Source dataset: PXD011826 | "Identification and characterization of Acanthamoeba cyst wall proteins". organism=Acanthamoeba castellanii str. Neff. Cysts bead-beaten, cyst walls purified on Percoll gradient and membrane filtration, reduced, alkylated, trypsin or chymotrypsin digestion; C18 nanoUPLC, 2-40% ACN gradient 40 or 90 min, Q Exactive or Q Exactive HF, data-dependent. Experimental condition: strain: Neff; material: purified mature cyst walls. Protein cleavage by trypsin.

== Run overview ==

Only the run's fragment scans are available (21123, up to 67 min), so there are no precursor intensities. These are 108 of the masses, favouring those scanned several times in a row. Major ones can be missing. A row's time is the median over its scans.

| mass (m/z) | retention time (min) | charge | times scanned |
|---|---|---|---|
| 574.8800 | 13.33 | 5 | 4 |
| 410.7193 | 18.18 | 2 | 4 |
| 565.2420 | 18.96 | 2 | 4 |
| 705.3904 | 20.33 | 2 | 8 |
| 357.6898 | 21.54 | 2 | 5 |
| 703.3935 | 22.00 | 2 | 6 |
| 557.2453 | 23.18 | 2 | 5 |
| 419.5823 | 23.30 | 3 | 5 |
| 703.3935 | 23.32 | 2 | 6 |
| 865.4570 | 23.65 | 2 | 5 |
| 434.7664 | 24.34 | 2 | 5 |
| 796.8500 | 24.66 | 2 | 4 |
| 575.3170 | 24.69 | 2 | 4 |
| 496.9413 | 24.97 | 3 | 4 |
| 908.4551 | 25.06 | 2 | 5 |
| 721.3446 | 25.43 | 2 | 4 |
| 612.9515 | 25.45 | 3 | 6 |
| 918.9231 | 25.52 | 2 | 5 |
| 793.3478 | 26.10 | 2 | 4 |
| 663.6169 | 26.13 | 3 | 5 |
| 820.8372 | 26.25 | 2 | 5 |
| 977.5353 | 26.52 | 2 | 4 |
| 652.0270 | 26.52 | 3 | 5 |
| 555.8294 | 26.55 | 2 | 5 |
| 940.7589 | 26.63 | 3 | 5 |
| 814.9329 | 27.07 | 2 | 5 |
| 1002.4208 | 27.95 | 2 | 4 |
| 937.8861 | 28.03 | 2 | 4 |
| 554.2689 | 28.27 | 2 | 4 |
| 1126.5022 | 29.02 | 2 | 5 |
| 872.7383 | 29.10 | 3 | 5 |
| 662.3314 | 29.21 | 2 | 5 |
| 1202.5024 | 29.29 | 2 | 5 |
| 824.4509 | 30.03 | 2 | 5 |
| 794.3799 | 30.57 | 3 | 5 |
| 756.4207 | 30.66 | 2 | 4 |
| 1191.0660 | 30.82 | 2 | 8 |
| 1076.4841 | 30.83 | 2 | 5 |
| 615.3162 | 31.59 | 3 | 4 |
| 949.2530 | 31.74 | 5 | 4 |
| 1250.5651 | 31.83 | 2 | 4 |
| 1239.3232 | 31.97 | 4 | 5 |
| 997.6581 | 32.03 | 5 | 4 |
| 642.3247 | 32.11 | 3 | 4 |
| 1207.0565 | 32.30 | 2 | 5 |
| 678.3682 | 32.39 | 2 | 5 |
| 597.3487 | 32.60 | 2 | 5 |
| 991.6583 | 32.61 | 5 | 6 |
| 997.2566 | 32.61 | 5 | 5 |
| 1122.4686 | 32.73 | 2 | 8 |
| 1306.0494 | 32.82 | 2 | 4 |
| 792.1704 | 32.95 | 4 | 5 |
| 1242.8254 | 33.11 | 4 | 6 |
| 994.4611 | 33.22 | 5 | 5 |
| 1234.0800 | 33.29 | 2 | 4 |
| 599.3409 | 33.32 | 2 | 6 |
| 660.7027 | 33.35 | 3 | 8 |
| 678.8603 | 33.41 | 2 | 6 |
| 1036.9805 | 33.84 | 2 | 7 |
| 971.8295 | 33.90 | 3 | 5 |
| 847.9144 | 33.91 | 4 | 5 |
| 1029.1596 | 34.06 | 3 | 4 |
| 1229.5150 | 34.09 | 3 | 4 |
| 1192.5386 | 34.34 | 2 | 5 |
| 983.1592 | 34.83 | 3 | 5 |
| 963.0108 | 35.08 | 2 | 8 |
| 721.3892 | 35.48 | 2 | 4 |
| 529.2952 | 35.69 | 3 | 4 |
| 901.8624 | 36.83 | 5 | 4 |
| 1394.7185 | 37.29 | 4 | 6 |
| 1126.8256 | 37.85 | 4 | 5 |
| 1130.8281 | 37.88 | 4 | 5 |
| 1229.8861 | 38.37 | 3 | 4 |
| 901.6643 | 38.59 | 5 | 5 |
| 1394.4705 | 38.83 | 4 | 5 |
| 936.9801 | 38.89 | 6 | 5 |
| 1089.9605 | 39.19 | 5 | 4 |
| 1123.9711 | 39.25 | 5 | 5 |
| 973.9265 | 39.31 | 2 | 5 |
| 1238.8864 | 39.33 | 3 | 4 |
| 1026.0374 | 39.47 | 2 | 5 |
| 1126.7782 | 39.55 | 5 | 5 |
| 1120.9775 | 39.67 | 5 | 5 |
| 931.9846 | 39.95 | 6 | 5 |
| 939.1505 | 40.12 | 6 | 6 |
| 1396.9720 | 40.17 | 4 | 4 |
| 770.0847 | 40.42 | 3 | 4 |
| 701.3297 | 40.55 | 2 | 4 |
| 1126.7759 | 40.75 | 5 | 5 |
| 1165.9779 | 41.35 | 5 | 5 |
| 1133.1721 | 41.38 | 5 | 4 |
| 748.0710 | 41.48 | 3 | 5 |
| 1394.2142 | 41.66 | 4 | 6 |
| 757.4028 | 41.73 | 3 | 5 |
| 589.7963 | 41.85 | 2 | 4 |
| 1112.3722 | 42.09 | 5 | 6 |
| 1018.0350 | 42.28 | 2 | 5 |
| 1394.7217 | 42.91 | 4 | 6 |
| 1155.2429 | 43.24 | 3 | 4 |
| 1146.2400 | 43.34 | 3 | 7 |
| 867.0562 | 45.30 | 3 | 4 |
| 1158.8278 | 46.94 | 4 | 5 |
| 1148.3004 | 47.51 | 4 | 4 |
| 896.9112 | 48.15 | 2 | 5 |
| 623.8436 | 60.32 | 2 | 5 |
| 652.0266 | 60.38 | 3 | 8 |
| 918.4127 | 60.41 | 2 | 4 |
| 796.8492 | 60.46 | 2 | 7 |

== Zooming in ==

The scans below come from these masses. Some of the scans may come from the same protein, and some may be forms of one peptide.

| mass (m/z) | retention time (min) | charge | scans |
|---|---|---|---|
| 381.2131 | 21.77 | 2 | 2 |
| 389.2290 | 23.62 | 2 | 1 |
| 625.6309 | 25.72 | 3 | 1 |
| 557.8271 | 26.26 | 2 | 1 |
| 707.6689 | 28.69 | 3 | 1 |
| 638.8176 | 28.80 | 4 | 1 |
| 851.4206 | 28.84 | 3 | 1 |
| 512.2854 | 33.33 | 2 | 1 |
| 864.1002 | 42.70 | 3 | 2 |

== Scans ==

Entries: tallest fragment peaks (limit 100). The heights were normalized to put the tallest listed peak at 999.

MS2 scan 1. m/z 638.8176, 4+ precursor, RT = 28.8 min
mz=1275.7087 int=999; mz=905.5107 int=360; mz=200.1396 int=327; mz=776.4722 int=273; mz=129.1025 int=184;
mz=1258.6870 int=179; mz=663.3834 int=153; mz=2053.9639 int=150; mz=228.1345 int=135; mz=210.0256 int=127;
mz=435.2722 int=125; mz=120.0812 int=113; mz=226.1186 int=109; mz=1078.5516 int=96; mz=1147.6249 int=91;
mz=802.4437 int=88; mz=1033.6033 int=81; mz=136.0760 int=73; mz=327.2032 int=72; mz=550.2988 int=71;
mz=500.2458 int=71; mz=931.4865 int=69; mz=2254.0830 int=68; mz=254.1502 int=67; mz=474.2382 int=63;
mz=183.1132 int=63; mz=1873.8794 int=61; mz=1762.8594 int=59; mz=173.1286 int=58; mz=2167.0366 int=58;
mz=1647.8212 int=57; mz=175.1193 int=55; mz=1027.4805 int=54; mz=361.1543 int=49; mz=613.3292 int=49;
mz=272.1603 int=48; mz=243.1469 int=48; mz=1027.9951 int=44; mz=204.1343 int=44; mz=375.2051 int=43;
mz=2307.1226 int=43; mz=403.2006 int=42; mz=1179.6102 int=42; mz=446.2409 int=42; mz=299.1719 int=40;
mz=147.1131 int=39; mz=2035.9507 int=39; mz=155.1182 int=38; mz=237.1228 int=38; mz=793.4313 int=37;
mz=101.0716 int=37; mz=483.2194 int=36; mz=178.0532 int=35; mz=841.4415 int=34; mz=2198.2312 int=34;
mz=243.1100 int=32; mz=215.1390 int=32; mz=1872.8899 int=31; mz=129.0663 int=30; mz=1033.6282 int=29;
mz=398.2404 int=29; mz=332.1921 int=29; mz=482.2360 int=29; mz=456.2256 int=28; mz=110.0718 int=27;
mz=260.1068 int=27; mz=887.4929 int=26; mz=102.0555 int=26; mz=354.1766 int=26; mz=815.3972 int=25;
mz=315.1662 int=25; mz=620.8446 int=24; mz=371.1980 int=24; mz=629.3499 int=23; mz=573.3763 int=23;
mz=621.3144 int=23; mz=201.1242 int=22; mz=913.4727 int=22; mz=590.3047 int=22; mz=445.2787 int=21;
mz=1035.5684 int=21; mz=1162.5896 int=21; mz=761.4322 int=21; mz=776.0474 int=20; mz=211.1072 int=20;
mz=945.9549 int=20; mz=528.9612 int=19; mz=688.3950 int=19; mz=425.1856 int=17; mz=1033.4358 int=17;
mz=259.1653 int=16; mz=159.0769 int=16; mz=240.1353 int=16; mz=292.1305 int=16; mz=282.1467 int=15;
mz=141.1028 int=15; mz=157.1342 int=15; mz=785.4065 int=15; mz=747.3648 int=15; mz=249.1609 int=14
Peaks accounted for:
m/z 147.1131: y1
m/z 204.1343: y2
m/z 332.1921: y3
m/z 445.2787: y4
m/z 573.3763: y5
m/z 688.3950: y6
m/z 802.4437: y7
m/z 931.4865: y8
m/z 1078.5516: y9
m/z 1179.6102: y10
m/z 590.3047: y10++
m/z 1647.8212: y14
m/z 1762.8594: y15
m/z 945.9549: y16++
m/z 2053.9639: y17
m/z 1027.4805: y17++
m/z 2167.0366: y18
m/z 2254.0830: y19
m/z 228.1345: b2
m/z 299.1719: b3
m/z 129.1025: y1-H2O
m/z 315.1662: y3-NH3
m/z 785.4065: y7-NH3
m/z 913.4727: y8-H2O
m/z 747.3648: y13-NH3++
m/z 815.3972: y14-H2O++
m/z 1872.8899: y16-H2O
m/z 1873.8794: y16-NH3
m/z 2035.9507: y17-H2O
m/z 2307.1226: y20-H2O
m/z 211.1072: b2-NH3
m/z 282.1467: b3-NH3
m/z 200.1396: a2
m/z 254.1502: int. LAS-H2O
m/z 272.1603: int. LAS
m/z 101.0716: imm Q
m/z 102.0555: imm E
m/z 110.0718: imm H
m/z 120.0812: imm F
m/z 136.0760: imm Y
Assignment: NLASLYQDHSMLTFENDKIQGK 0.99
Protein: Nuclear transport factor 2 (ACA1_066010, L8GXR0)

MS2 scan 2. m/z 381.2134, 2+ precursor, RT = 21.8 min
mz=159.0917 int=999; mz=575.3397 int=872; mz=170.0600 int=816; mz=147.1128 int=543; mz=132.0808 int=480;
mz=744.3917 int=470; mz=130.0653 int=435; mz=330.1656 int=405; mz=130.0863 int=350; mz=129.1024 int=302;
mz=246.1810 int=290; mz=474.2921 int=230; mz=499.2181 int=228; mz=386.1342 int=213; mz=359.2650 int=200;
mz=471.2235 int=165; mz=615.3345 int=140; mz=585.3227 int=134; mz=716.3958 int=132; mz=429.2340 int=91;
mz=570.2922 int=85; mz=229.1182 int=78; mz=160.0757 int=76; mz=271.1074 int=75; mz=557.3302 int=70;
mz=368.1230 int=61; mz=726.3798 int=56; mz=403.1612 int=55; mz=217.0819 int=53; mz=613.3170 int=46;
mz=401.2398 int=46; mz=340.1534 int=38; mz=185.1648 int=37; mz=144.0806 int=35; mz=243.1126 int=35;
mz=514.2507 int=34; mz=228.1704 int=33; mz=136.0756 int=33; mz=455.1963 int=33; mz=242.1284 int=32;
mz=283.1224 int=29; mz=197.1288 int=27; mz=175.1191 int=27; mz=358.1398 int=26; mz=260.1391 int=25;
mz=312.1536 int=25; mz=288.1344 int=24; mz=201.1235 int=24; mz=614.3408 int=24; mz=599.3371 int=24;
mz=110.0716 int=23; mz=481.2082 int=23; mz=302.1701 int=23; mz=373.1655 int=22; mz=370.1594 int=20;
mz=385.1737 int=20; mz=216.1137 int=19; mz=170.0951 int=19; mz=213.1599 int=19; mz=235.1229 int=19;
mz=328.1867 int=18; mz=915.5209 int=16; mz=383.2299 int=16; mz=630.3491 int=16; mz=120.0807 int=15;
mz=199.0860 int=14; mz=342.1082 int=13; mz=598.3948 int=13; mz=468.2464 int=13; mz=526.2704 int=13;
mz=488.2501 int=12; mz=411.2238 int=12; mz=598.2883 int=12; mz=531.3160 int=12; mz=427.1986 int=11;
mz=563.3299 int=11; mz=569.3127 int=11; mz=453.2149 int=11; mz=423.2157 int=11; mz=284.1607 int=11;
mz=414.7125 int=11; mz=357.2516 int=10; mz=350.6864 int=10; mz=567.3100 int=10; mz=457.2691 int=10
Peaks accounted for: -
Assignment: no reliable match

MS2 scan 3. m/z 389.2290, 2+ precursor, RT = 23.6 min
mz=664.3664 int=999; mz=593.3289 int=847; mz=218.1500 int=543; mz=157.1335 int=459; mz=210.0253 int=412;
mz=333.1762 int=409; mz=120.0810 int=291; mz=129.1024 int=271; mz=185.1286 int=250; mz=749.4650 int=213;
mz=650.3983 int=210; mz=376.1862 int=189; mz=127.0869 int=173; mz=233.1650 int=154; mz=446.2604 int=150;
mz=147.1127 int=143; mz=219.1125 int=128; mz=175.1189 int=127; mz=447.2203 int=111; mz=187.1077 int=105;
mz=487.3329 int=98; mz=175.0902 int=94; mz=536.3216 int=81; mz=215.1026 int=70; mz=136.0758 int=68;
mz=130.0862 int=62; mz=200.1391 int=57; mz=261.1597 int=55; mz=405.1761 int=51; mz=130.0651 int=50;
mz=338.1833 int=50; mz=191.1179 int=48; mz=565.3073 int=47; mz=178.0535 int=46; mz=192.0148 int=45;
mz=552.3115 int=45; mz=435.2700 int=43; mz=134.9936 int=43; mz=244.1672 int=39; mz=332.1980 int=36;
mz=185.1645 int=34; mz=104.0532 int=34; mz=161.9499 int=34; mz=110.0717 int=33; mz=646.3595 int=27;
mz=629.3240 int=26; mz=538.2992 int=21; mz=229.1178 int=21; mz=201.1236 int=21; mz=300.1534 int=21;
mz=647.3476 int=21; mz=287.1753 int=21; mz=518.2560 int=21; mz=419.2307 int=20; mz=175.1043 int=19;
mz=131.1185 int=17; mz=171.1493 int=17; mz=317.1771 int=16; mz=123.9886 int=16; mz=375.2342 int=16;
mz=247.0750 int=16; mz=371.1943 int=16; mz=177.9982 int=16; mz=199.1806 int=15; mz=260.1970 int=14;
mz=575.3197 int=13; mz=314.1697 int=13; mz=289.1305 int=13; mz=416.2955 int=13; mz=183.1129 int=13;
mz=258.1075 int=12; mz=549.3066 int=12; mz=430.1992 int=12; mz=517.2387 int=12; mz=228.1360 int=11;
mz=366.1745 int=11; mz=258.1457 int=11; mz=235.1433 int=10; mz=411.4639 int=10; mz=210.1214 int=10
Peaks accounted for:
m/z 147.1127: y1
m/z 218.1500: y2
m/z 333.1762: y3
m/z 446.2604: y4
m/z 593.3289: y5
m/z 664.3664: y6
m/z 185.1286: b2
m/z 332.1980: b3
m/z 129.1024: y1-H2O
m/z 130.0862: y1-NH3
m/z 200.1391: y2-H2O
m/z 201.1236: y2-NH3
m/z 575.3197: y5-H2O
m/z 646.3595: y6-H2O
m/z 157.1335: a2
m/z 191.1179: int. AF-CO
m/z 219.1125: int. AF
m/z 229.1178: int. ID
m/z 233.1650: int. FI-CO
m/z 261.1597: int. FI
m/z 300.1534: int. IDA
m/z 376.1862: int. FID
m/z 447.2203: int. AFID
m/z 120.0810: imm F
Assignment: IAFIDAK 0.99
Protein: Uncharacterized protein (ACA1_321030, L8GR48)

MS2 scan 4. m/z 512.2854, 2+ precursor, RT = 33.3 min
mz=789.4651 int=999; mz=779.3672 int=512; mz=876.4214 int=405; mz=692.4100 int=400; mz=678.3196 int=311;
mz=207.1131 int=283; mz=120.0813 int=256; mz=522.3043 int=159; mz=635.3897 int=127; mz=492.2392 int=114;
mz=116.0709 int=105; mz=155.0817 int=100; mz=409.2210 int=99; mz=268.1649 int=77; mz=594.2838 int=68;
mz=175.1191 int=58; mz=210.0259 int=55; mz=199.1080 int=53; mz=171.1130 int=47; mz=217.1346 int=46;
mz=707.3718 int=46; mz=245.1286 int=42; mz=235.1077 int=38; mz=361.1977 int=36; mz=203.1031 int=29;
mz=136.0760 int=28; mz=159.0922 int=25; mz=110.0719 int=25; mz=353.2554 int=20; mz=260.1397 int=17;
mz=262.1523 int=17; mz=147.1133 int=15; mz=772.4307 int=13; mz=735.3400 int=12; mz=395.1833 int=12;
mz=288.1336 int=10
Peaks accounted for:
m/z 175.1191: y1
m/z 262.1523: y2
m/z 409.2210: y3
m/z 522.3043: y4
m/z 635.3897: y5
m/z 692.4100: y6
m/z 789.4651: y7
m/z 235.1077: b2
m/z 245.1286: y2-NH3
m/z 772.4307: y7-NH3
m/z 207.1131: a2
m/z 155.0817: int. PG
m/z 171.1130: int. GL
m/z 268.1649: int. PGL
m/z 120.0813: imm F
Assignment: SFPGLLFSR 0.99
Protein: Uncharacterized protein (ACA1_321030, L8GR48)

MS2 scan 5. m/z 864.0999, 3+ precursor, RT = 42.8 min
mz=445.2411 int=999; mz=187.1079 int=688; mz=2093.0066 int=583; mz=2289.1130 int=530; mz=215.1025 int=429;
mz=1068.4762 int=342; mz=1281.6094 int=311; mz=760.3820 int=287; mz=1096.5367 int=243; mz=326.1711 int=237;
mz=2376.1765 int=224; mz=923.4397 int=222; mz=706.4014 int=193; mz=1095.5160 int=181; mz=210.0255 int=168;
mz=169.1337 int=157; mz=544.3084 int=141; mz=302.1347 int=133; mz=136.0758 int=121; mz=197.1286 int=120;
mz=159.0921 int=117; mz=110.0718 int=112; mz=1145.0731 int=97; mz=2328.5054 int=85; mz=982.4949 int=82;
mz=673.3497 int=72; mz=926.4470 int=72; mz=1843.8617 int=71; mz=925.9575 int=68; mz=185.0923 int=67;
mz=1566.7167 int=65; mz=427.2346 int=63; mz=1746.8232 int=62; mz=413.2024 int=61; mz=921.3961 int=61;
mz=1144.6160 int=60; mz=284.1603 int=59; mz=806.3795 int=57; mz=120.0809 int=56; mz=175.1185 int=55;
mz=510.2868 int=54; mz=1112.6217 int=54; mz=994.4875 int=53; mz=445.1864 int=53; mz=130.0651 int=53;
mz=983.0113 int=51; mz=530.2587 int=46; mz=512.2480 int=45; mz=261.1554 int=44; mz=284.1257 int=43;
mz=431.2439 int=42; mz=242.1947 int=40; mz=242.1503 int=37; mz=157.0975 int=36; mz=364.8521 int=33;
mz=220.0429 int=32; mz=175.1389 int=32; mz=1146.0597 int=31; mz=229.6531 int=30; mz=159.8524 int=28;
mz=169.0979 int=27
Peaks accounted for:
m/z 261.1554: y3
m/z 445.2411: y5
m/z 544.3084: y6
m/z 673.3497: y7
m/z 760.3820: y8
m/z 923.4397: y9
m/z 994.4875: y10
m/z 1095.5160: y11
m/z 1281.6094: y12
m/z 925.9575: y17++
m/z 982.4949: y18++
m/z 2093.0066: y19
m/z 1096.5367: y20++
m/z 2289.1130: y21
m/z 1145.0731: y21++
m/z 2376.1765: y22
m/z 215.1025: b2
m/z 302.1347: b3
m/z 427.2346: y5-H2O
m/z 284.1257: b3-H2O
m/z 1144.6160: b11-H2O
m/z 187.1079: a2
m/z 157.0975: int. SP-CO
m/z 169.1337: int. PV-CO
m/z 185.0923: int. SP
m/z 197.1286: int. PV
m/z 284.1603: int. VSP
m/z 326.1711: int. PVE
m/z 413.2024: int. SPVE
m/z 110.0718: imm H
m/z 120.0809: imm F
m/z 136.0758: imm Y
m/z 159.0921: imm W
Assignment: DVSPVEIALTHFWTAYSEVPSGGK 0.99
Protein: Uncharacterized protein (ACA1_321030, L8GR48)

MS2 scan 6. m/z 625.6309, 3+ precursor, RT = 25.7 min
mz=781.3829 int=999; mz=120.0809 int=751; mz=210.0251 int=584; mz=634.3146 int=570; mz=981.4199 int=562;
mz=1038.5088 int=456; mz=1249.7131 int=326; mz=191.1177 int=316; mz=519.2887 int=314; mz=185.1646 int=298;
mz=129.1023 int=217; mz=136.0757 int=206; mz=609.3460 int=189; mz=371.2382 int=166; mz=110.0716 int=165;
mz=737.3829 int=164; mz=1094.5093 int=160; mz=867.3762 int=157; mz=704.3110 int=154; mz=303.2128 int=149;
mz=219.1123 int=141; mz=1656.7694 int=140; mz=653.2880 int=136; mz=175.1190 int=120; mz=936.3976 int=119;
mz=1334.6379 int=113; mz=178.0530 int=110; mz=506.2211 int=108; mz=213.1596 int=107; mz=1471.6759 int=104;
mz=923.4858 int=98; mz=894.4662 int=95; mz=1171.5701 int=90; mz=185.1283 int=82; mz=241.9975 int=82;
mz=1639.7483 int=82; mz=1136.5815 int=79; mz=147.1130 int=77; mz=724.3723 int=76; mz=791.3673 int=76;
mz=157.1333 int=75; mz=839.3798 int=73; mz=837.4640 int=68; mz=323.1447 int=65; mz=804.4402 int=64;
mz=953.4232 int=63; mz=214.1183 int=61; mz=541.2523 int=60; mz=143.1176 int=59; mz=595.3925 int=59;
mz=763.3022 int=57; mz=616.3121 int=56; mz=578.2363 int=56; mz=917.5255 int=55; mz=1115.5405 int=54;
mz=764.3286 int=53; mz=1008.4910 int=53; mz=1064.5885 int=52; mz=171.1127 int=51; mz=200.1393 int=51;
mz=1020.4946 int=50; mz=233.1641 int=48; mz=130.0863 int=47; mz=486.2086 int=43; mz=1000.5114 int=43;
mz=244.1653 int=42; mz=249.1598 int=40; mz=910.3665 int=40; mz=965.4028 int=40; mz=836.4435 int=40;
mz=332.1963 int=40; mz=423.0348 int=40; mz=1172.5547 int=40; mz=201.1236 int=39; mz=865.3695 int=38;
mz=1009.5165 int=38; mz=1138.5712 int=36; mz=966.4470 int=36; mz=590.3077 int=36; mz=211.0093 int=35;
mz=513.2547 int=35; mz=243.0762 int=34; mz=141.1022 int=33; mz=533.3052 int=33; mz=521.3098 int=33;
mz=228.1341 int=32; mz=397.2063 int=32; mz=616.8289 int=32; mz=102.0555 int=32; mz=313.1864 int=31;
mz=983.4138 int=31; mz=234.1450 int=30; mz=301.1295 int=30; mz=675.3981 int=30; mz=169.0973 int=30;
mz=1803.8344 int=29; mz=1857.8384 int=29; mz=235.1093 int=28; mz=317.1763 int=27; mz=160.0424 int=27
Peaks accounted for:
m/z 147.1130: y1
m/z 303.2128: y2
m/z 519.2887: y4
m/z 634.3146: y5
m/z 781.3829: y6
m/z 894.4662: y7
m/z 1171.5701: y9
m/z 1334.6379: y10
m/z 1471.6759: y11
m/z 1656.7694: y13
m/z 1803.8344: y14
m/z 219.1123: b2
m/z 541.2523: b5
m/z 704.3110: b6
m/z 867.3762: b7
m/z 981.4199: b8
m/z 1094.5093: b9
m/z 129.1023: y1-H2O
m/z 130.0863: y1-NH3
m/z 616.3121: y5-H2O
m/z 1639.7483: y13-NH3
m/z 191.1177: a2
m/z 513.2547: a5
m/z 839.3798: a7
m/z 953.4232: a8
m/z 200.1393: int. NI-CO
m/z 228.1341: int. NI
m/z 301.1295: int. HY
m/z 323.1447: int. ANH
m/z 486.2086: int. ANHY
m/z 578.2363: int. NHYY
m/z 110.0716: imm H
m/z 120.0809: imm F
m/z 136.0757: imm Y
Assignment: AFANHYYNIFDTDRK 0.99
Protein: Nuclear transport factor 2 (ACA1_066010, L8GXR0)
Probably co-isolated: IAFLESELAKK/2 at m/z 624.86, with b2 185.1283, b3 332.1963, y6 675.3981, y7 804.4402, y8 917.5255

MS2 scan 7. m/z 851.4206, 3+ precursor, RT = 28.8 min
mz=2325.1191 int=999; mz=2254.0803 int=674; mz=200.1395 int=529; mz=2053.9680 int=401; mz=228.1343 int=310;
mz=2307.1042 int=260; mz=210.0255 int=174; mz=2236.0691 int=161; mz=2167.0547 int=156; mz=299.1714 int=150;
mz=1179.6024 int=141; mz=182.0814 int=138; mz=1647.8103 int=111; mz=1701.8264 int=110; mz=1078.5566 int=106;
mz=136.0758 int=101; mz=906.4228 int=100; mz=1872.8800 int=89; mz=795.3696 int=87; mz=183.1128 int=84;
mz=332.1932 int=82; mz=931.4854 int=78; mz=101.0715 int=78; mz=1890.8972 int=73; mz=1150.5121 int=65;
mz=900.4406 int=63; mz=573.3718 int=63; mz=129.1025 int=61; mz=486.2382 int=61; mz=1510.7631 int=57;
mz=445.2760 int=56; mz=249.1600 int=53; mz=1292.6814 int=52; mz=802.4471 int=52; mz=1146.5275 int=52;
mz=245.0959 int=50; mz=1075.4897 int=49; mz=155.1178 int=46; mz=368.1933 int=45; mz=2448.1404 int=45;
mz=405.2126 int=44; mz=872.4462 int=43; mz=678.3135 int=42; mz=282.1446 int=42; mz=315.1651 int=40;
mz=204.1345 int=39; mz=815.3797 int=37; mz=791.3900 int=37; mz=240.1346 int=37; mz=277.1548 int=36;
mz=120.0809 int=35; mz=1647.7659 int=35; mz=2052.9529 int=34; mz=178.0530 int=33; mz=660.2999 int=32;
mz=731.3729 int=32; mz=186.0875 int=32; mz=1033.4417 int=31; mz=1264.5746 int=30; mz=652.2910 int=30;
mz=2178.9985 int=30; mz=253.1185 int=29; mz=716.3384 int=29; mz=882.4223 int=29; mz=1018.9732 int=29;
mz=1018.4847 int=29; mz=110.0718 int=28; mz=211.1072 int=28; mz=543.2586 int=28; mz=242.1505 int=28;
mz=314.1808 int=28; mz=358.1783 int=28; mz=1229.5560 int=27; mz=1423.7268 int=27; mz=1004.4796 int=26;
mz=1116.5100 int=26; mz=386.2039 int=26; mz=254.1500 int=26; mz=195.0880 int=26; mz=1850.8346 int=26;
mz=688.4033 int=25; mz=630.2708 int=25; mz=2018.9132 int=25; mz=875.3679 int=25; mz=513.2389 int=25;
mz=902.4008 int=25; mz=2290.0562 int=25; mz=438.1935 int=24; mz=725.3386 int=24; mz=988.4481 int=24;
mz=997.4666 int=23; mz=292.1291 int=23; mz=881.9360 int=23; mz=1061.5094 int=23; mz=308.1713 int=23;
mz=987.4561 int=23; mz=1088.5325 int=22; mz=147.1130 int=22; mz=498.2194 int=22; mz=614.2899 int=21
The same neutral mass as scan 1, in a different charge state and at about the same time. The peaks in common include scan 1's y7, y8, y9, y10, y14, y17, y18 and y19.
Peaks accounted for:
m/z 147.1130: y1
m/z 204.1345: y2
m/z 332.1932: y3
m/z 445.2760: y4
m/z 573.3718: y5
m/z 688.4033: y6
m/z 802.4471: y7
m/z 931.4854: y8
m/z 1078.5566: y9
m/z 1179.6024: y10
m/z 1292.6814: y11
m/z 1423.7268: y12
m/z 1510.7631: y13
m/z 1647.8103: y14
m/z 1890.8972: y16
m/z 2053.9680: y17
m/z 2167.0547: y18
m/z 2254.0803: y19
m/z 2325.1191: y20
m/z 228.1343: b2
m/z 299.1714: b3
m/z 386.2039: b4
m/z 129.1025: y1-H2O
m/z 314.1808: y3-H2O
m/z 315.1651: y3-NH3
m/z 1872.8800: y16-H2O
m/z 1018.4847: y17-H2O++
m/z 1018.9732: y17-NH3++
m/z 2236.0691: y19-H2O
m/z 2307.1042: y20-H2O
m/z 211.1072: b2-NH3
m/z 282.1446: b3-NH3
m/z 368.1933: b4-H2O
m/z 513.2389: b9-NH3++
m/z 200.1395: a2
m/z 186.0875: int. QG
m/z 242.1505: int. IQ
m/z 249.1600: int. LY-CO
m/z 277.1548: int. LY
m/z 292.1291: int. YQ
m/z 405.2126: int. LYQ
m/z 101.0715: imm Q
m/z 110.0718: imm H
m/z 120.0809: imm F
m/z 136.0758: imm Y
Assignment: NLASLYQDHSMLTFENDKIQGK 0.99
Protein: Nuclear transport factor 2 (ACA1_066010, L8GXR0)

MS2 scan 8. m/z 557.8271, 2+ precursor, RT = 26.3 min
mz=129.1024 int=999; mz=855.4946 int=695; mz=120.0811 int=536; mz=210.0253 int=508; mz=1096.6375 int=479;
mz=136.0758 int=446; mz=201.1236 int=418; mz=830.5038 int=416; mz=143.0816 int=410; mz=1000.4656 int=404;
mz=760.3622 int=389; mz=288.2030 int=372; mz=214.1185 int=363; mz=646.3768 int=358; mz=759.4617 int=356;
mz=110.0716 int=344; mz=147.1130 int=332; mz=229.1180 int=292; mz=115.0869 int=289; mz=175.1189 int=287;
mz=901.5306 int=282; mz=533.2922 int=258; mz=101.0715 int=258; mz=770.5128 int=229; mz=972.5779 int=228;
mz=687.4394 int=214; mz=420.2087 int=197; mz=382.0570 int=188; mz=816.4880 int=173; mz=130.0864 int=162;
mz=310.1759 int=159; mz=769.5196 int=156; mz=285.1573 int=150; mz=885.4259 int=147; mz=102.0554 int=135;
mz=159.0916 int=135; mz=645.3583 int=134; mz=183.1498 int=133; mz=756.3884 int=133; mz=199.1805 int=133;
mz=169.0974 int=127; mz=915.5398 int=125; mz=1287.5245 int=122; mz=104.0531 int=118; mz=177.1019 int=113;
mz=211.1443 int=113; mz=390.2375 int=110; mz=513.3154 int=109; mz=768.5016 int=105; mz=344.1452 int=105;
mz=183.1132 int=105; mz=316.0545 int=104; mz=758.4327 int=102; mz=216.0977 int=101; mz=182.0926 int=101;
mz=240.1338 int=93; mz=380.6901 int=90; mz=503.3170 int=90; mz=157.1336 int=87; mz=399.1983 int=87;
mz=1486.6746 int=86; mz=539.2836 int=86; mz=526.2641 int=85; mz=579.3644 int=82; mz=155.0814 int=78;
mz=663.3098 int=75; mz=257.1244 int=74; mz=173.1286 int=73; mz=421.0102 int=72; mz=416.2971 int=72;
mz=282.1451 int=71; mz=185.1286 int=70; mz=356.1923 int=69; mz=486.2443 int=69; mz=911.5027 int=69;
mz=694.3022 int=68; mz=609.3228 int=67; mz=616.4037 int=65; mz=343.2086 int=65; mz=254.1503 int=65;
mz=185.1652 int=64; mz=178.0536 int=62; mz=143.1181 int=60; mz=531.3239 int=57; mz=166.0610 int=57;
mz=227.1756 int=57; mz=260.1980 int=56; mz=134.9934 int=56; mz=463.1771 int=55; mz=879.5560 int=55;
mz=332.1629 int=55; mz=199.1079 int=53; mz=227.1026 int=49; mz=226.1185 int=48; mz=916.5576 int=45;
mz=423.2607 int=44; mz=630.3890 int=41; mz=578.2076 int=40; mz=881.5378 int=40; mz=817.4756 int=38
Peaks accounted for:
m/z 147.1130: y1
m/z 420.2087: y4
m/z 533.2922: y5
m/z 646.3768: y6
m/z 759.4617: y7
m/z 830.5038: y8
m/z 901.5306: y9
m/z 972.5779: y10
m/z 143.0816: b2
m/z 214.1185: b3
m/z 285.1573: b4
m/z 356.1923: b5
m/z 129.1024: y1-H2O
m/z 130.0864: y1-NH3
m/z 115.0869: a2
m/z 102.0554: imm E
Assignment: AAAAALLLGSEK 0.99
Protein: Uncharacterized protein (ACA1_321030, L8GR48)

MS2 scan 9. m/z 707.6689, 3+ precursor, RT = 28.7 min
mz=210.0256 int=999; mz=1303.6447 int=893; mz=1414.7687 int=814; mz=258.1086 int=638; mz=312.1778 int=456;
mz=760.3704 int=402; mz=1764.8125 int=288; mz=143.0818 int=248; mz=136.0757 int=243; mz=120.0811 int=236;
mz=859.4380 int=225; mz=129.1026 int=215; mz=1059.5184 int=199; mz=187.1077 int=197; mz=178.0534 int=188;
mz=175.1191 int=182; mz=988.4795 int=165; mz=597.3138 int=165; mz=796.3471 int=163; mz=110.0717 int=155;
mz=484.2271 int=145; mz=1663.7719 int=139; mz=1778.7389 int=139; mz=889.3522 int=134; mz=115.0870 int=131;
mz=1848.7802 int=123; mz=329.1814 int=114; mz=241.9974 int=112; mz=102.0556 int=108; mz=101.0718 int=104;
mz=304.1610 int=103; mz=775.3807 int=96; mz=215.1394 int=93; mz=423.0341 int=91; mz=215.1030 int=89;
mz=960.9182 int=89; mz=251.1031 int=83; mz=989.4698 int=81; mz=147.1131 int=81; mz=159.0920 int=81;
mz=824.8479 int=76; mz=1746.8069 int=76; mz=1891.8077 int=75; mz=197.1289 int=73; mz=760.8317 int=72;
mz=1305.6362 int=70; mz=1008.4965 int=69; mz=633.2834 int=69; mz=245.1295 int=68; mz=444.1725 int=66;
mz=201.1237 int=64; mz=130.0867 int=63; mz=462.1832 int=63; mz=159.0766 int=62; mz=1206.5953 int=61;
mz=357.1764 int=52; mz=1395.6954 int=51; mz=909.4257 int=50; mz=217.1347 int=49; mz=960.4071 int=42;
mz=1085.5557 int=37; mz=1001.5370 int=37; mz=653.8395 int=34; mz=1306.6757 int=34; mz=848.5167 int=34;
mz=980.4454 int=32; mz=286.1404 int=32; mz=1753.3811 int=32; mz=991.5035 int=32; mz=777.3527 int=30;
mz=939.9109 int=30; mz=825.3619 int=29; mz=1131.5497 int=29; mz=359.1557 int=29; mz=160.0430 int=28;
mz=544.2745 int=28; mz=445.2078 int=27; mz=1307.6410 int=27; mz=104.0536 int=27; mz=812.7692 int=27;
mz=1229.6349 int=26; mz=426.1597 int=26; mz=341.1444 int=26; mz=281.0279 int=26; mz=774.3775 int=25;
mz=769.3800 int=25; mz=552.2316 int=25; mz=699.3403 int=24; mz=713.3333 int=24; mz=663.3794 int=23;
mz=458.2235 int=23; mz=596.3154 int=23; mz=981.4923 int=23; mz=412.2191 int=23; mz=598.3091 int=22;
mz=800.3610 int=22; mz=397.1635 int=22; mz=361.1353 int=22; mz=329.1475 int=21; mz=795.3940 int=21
Peaks accounted for:
m/z 175.1191: y1
m/z 312.1778: y2
m/z 484.2271: y4
m/z 597.3138: y5
m/z 760.3704: y6
m/z 859.4380: y7
m/z 988.4795: y8
m/z 1059.5184: y9
m/z 1206.5953: y10
m/z 1303.6447: y11
m/z 1663.7719: y15
m/z 1764.8125: y16
m/z 143.0818: b2
m/z 258.1086: b3
m/z 357.1764: b4
m/z 458.2235: b5
m/z 1746.8069: y16-H2O
m/z 115.0870: a2
m/z 329.1814: a4
m/z 159.0766: int. TG
m/z 187.1077: int. DV-CO
m/z 201.1237: int. VT
m/z 215.1030: int. DV
m/z 217.1347: int. PF-CO
m/z 245.1295: int. PF
m/z 286.1404: int. ADV
m/z 361.1353: int. GTSD
m/z 445.2078: int. PFAE
m/z 544.2745: int. PFAEV
m/z 102.0556: imm E
m/z 110.0717: imm H
m/z 120.0811: imm F
m/z 136.0757: imm Y
Assignment: AADVTGTSDPFAEVYIGDHR 0.99
Protein: C2 domain containing protein (ACA1_152910, L8HFT4)

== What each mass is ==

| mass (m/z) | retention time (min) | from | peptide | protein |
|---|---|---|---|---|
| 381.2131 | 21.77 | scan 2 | unknown | - |
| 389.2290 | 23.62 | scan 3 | IAFIDAK | Uncharacterized protein (L8GR48) |
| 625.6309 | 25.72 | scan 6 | AFANHYYNIFDTDRK | Nuclear transport factor 2 (L8GXR0) |
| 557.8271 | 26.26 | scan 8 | AAAAALLLGSEK | Uncharacterized protein (L8GR48) |
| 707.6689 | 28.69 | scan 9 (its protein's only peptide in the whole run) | AADVTGTSDPFAEVYIGDHR | C2 domain containing protein (L8HFT4) (rests on one peptide) |
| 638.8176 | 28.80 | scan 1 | NLASLYQDHSMLTFENDKIQGK | Nuclear transport factor 2 (L8GXR0) |
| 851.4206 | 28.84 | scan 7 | NLASLYQDHSMLTFENDKIQGK | Nuclear transport factor 2 (L8GXR0) |
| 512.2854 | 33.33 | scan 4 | SFPGLLFSR | Uncharacterized protein (L8GR48) |
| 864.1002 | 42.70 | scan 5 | DVSPVEIALTHFWTAYSEVPSGGK | Uncharacterized protein (L8GR48) |

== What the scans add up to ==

- Scans 1, 6 and 7: 2 peptides of Nuclear transport factor 2 (ACA1_066010, L8GXR0). These scans cover residues 10-46 of its 120 residues.
- Scans 3, 4, 5 and 8: 4 peptides of Uncharacterized protein (ACA1_321030, L8GR48). These scans cover residues 141-164, 214-225, 354-362 and 430-436 of its 499 residues.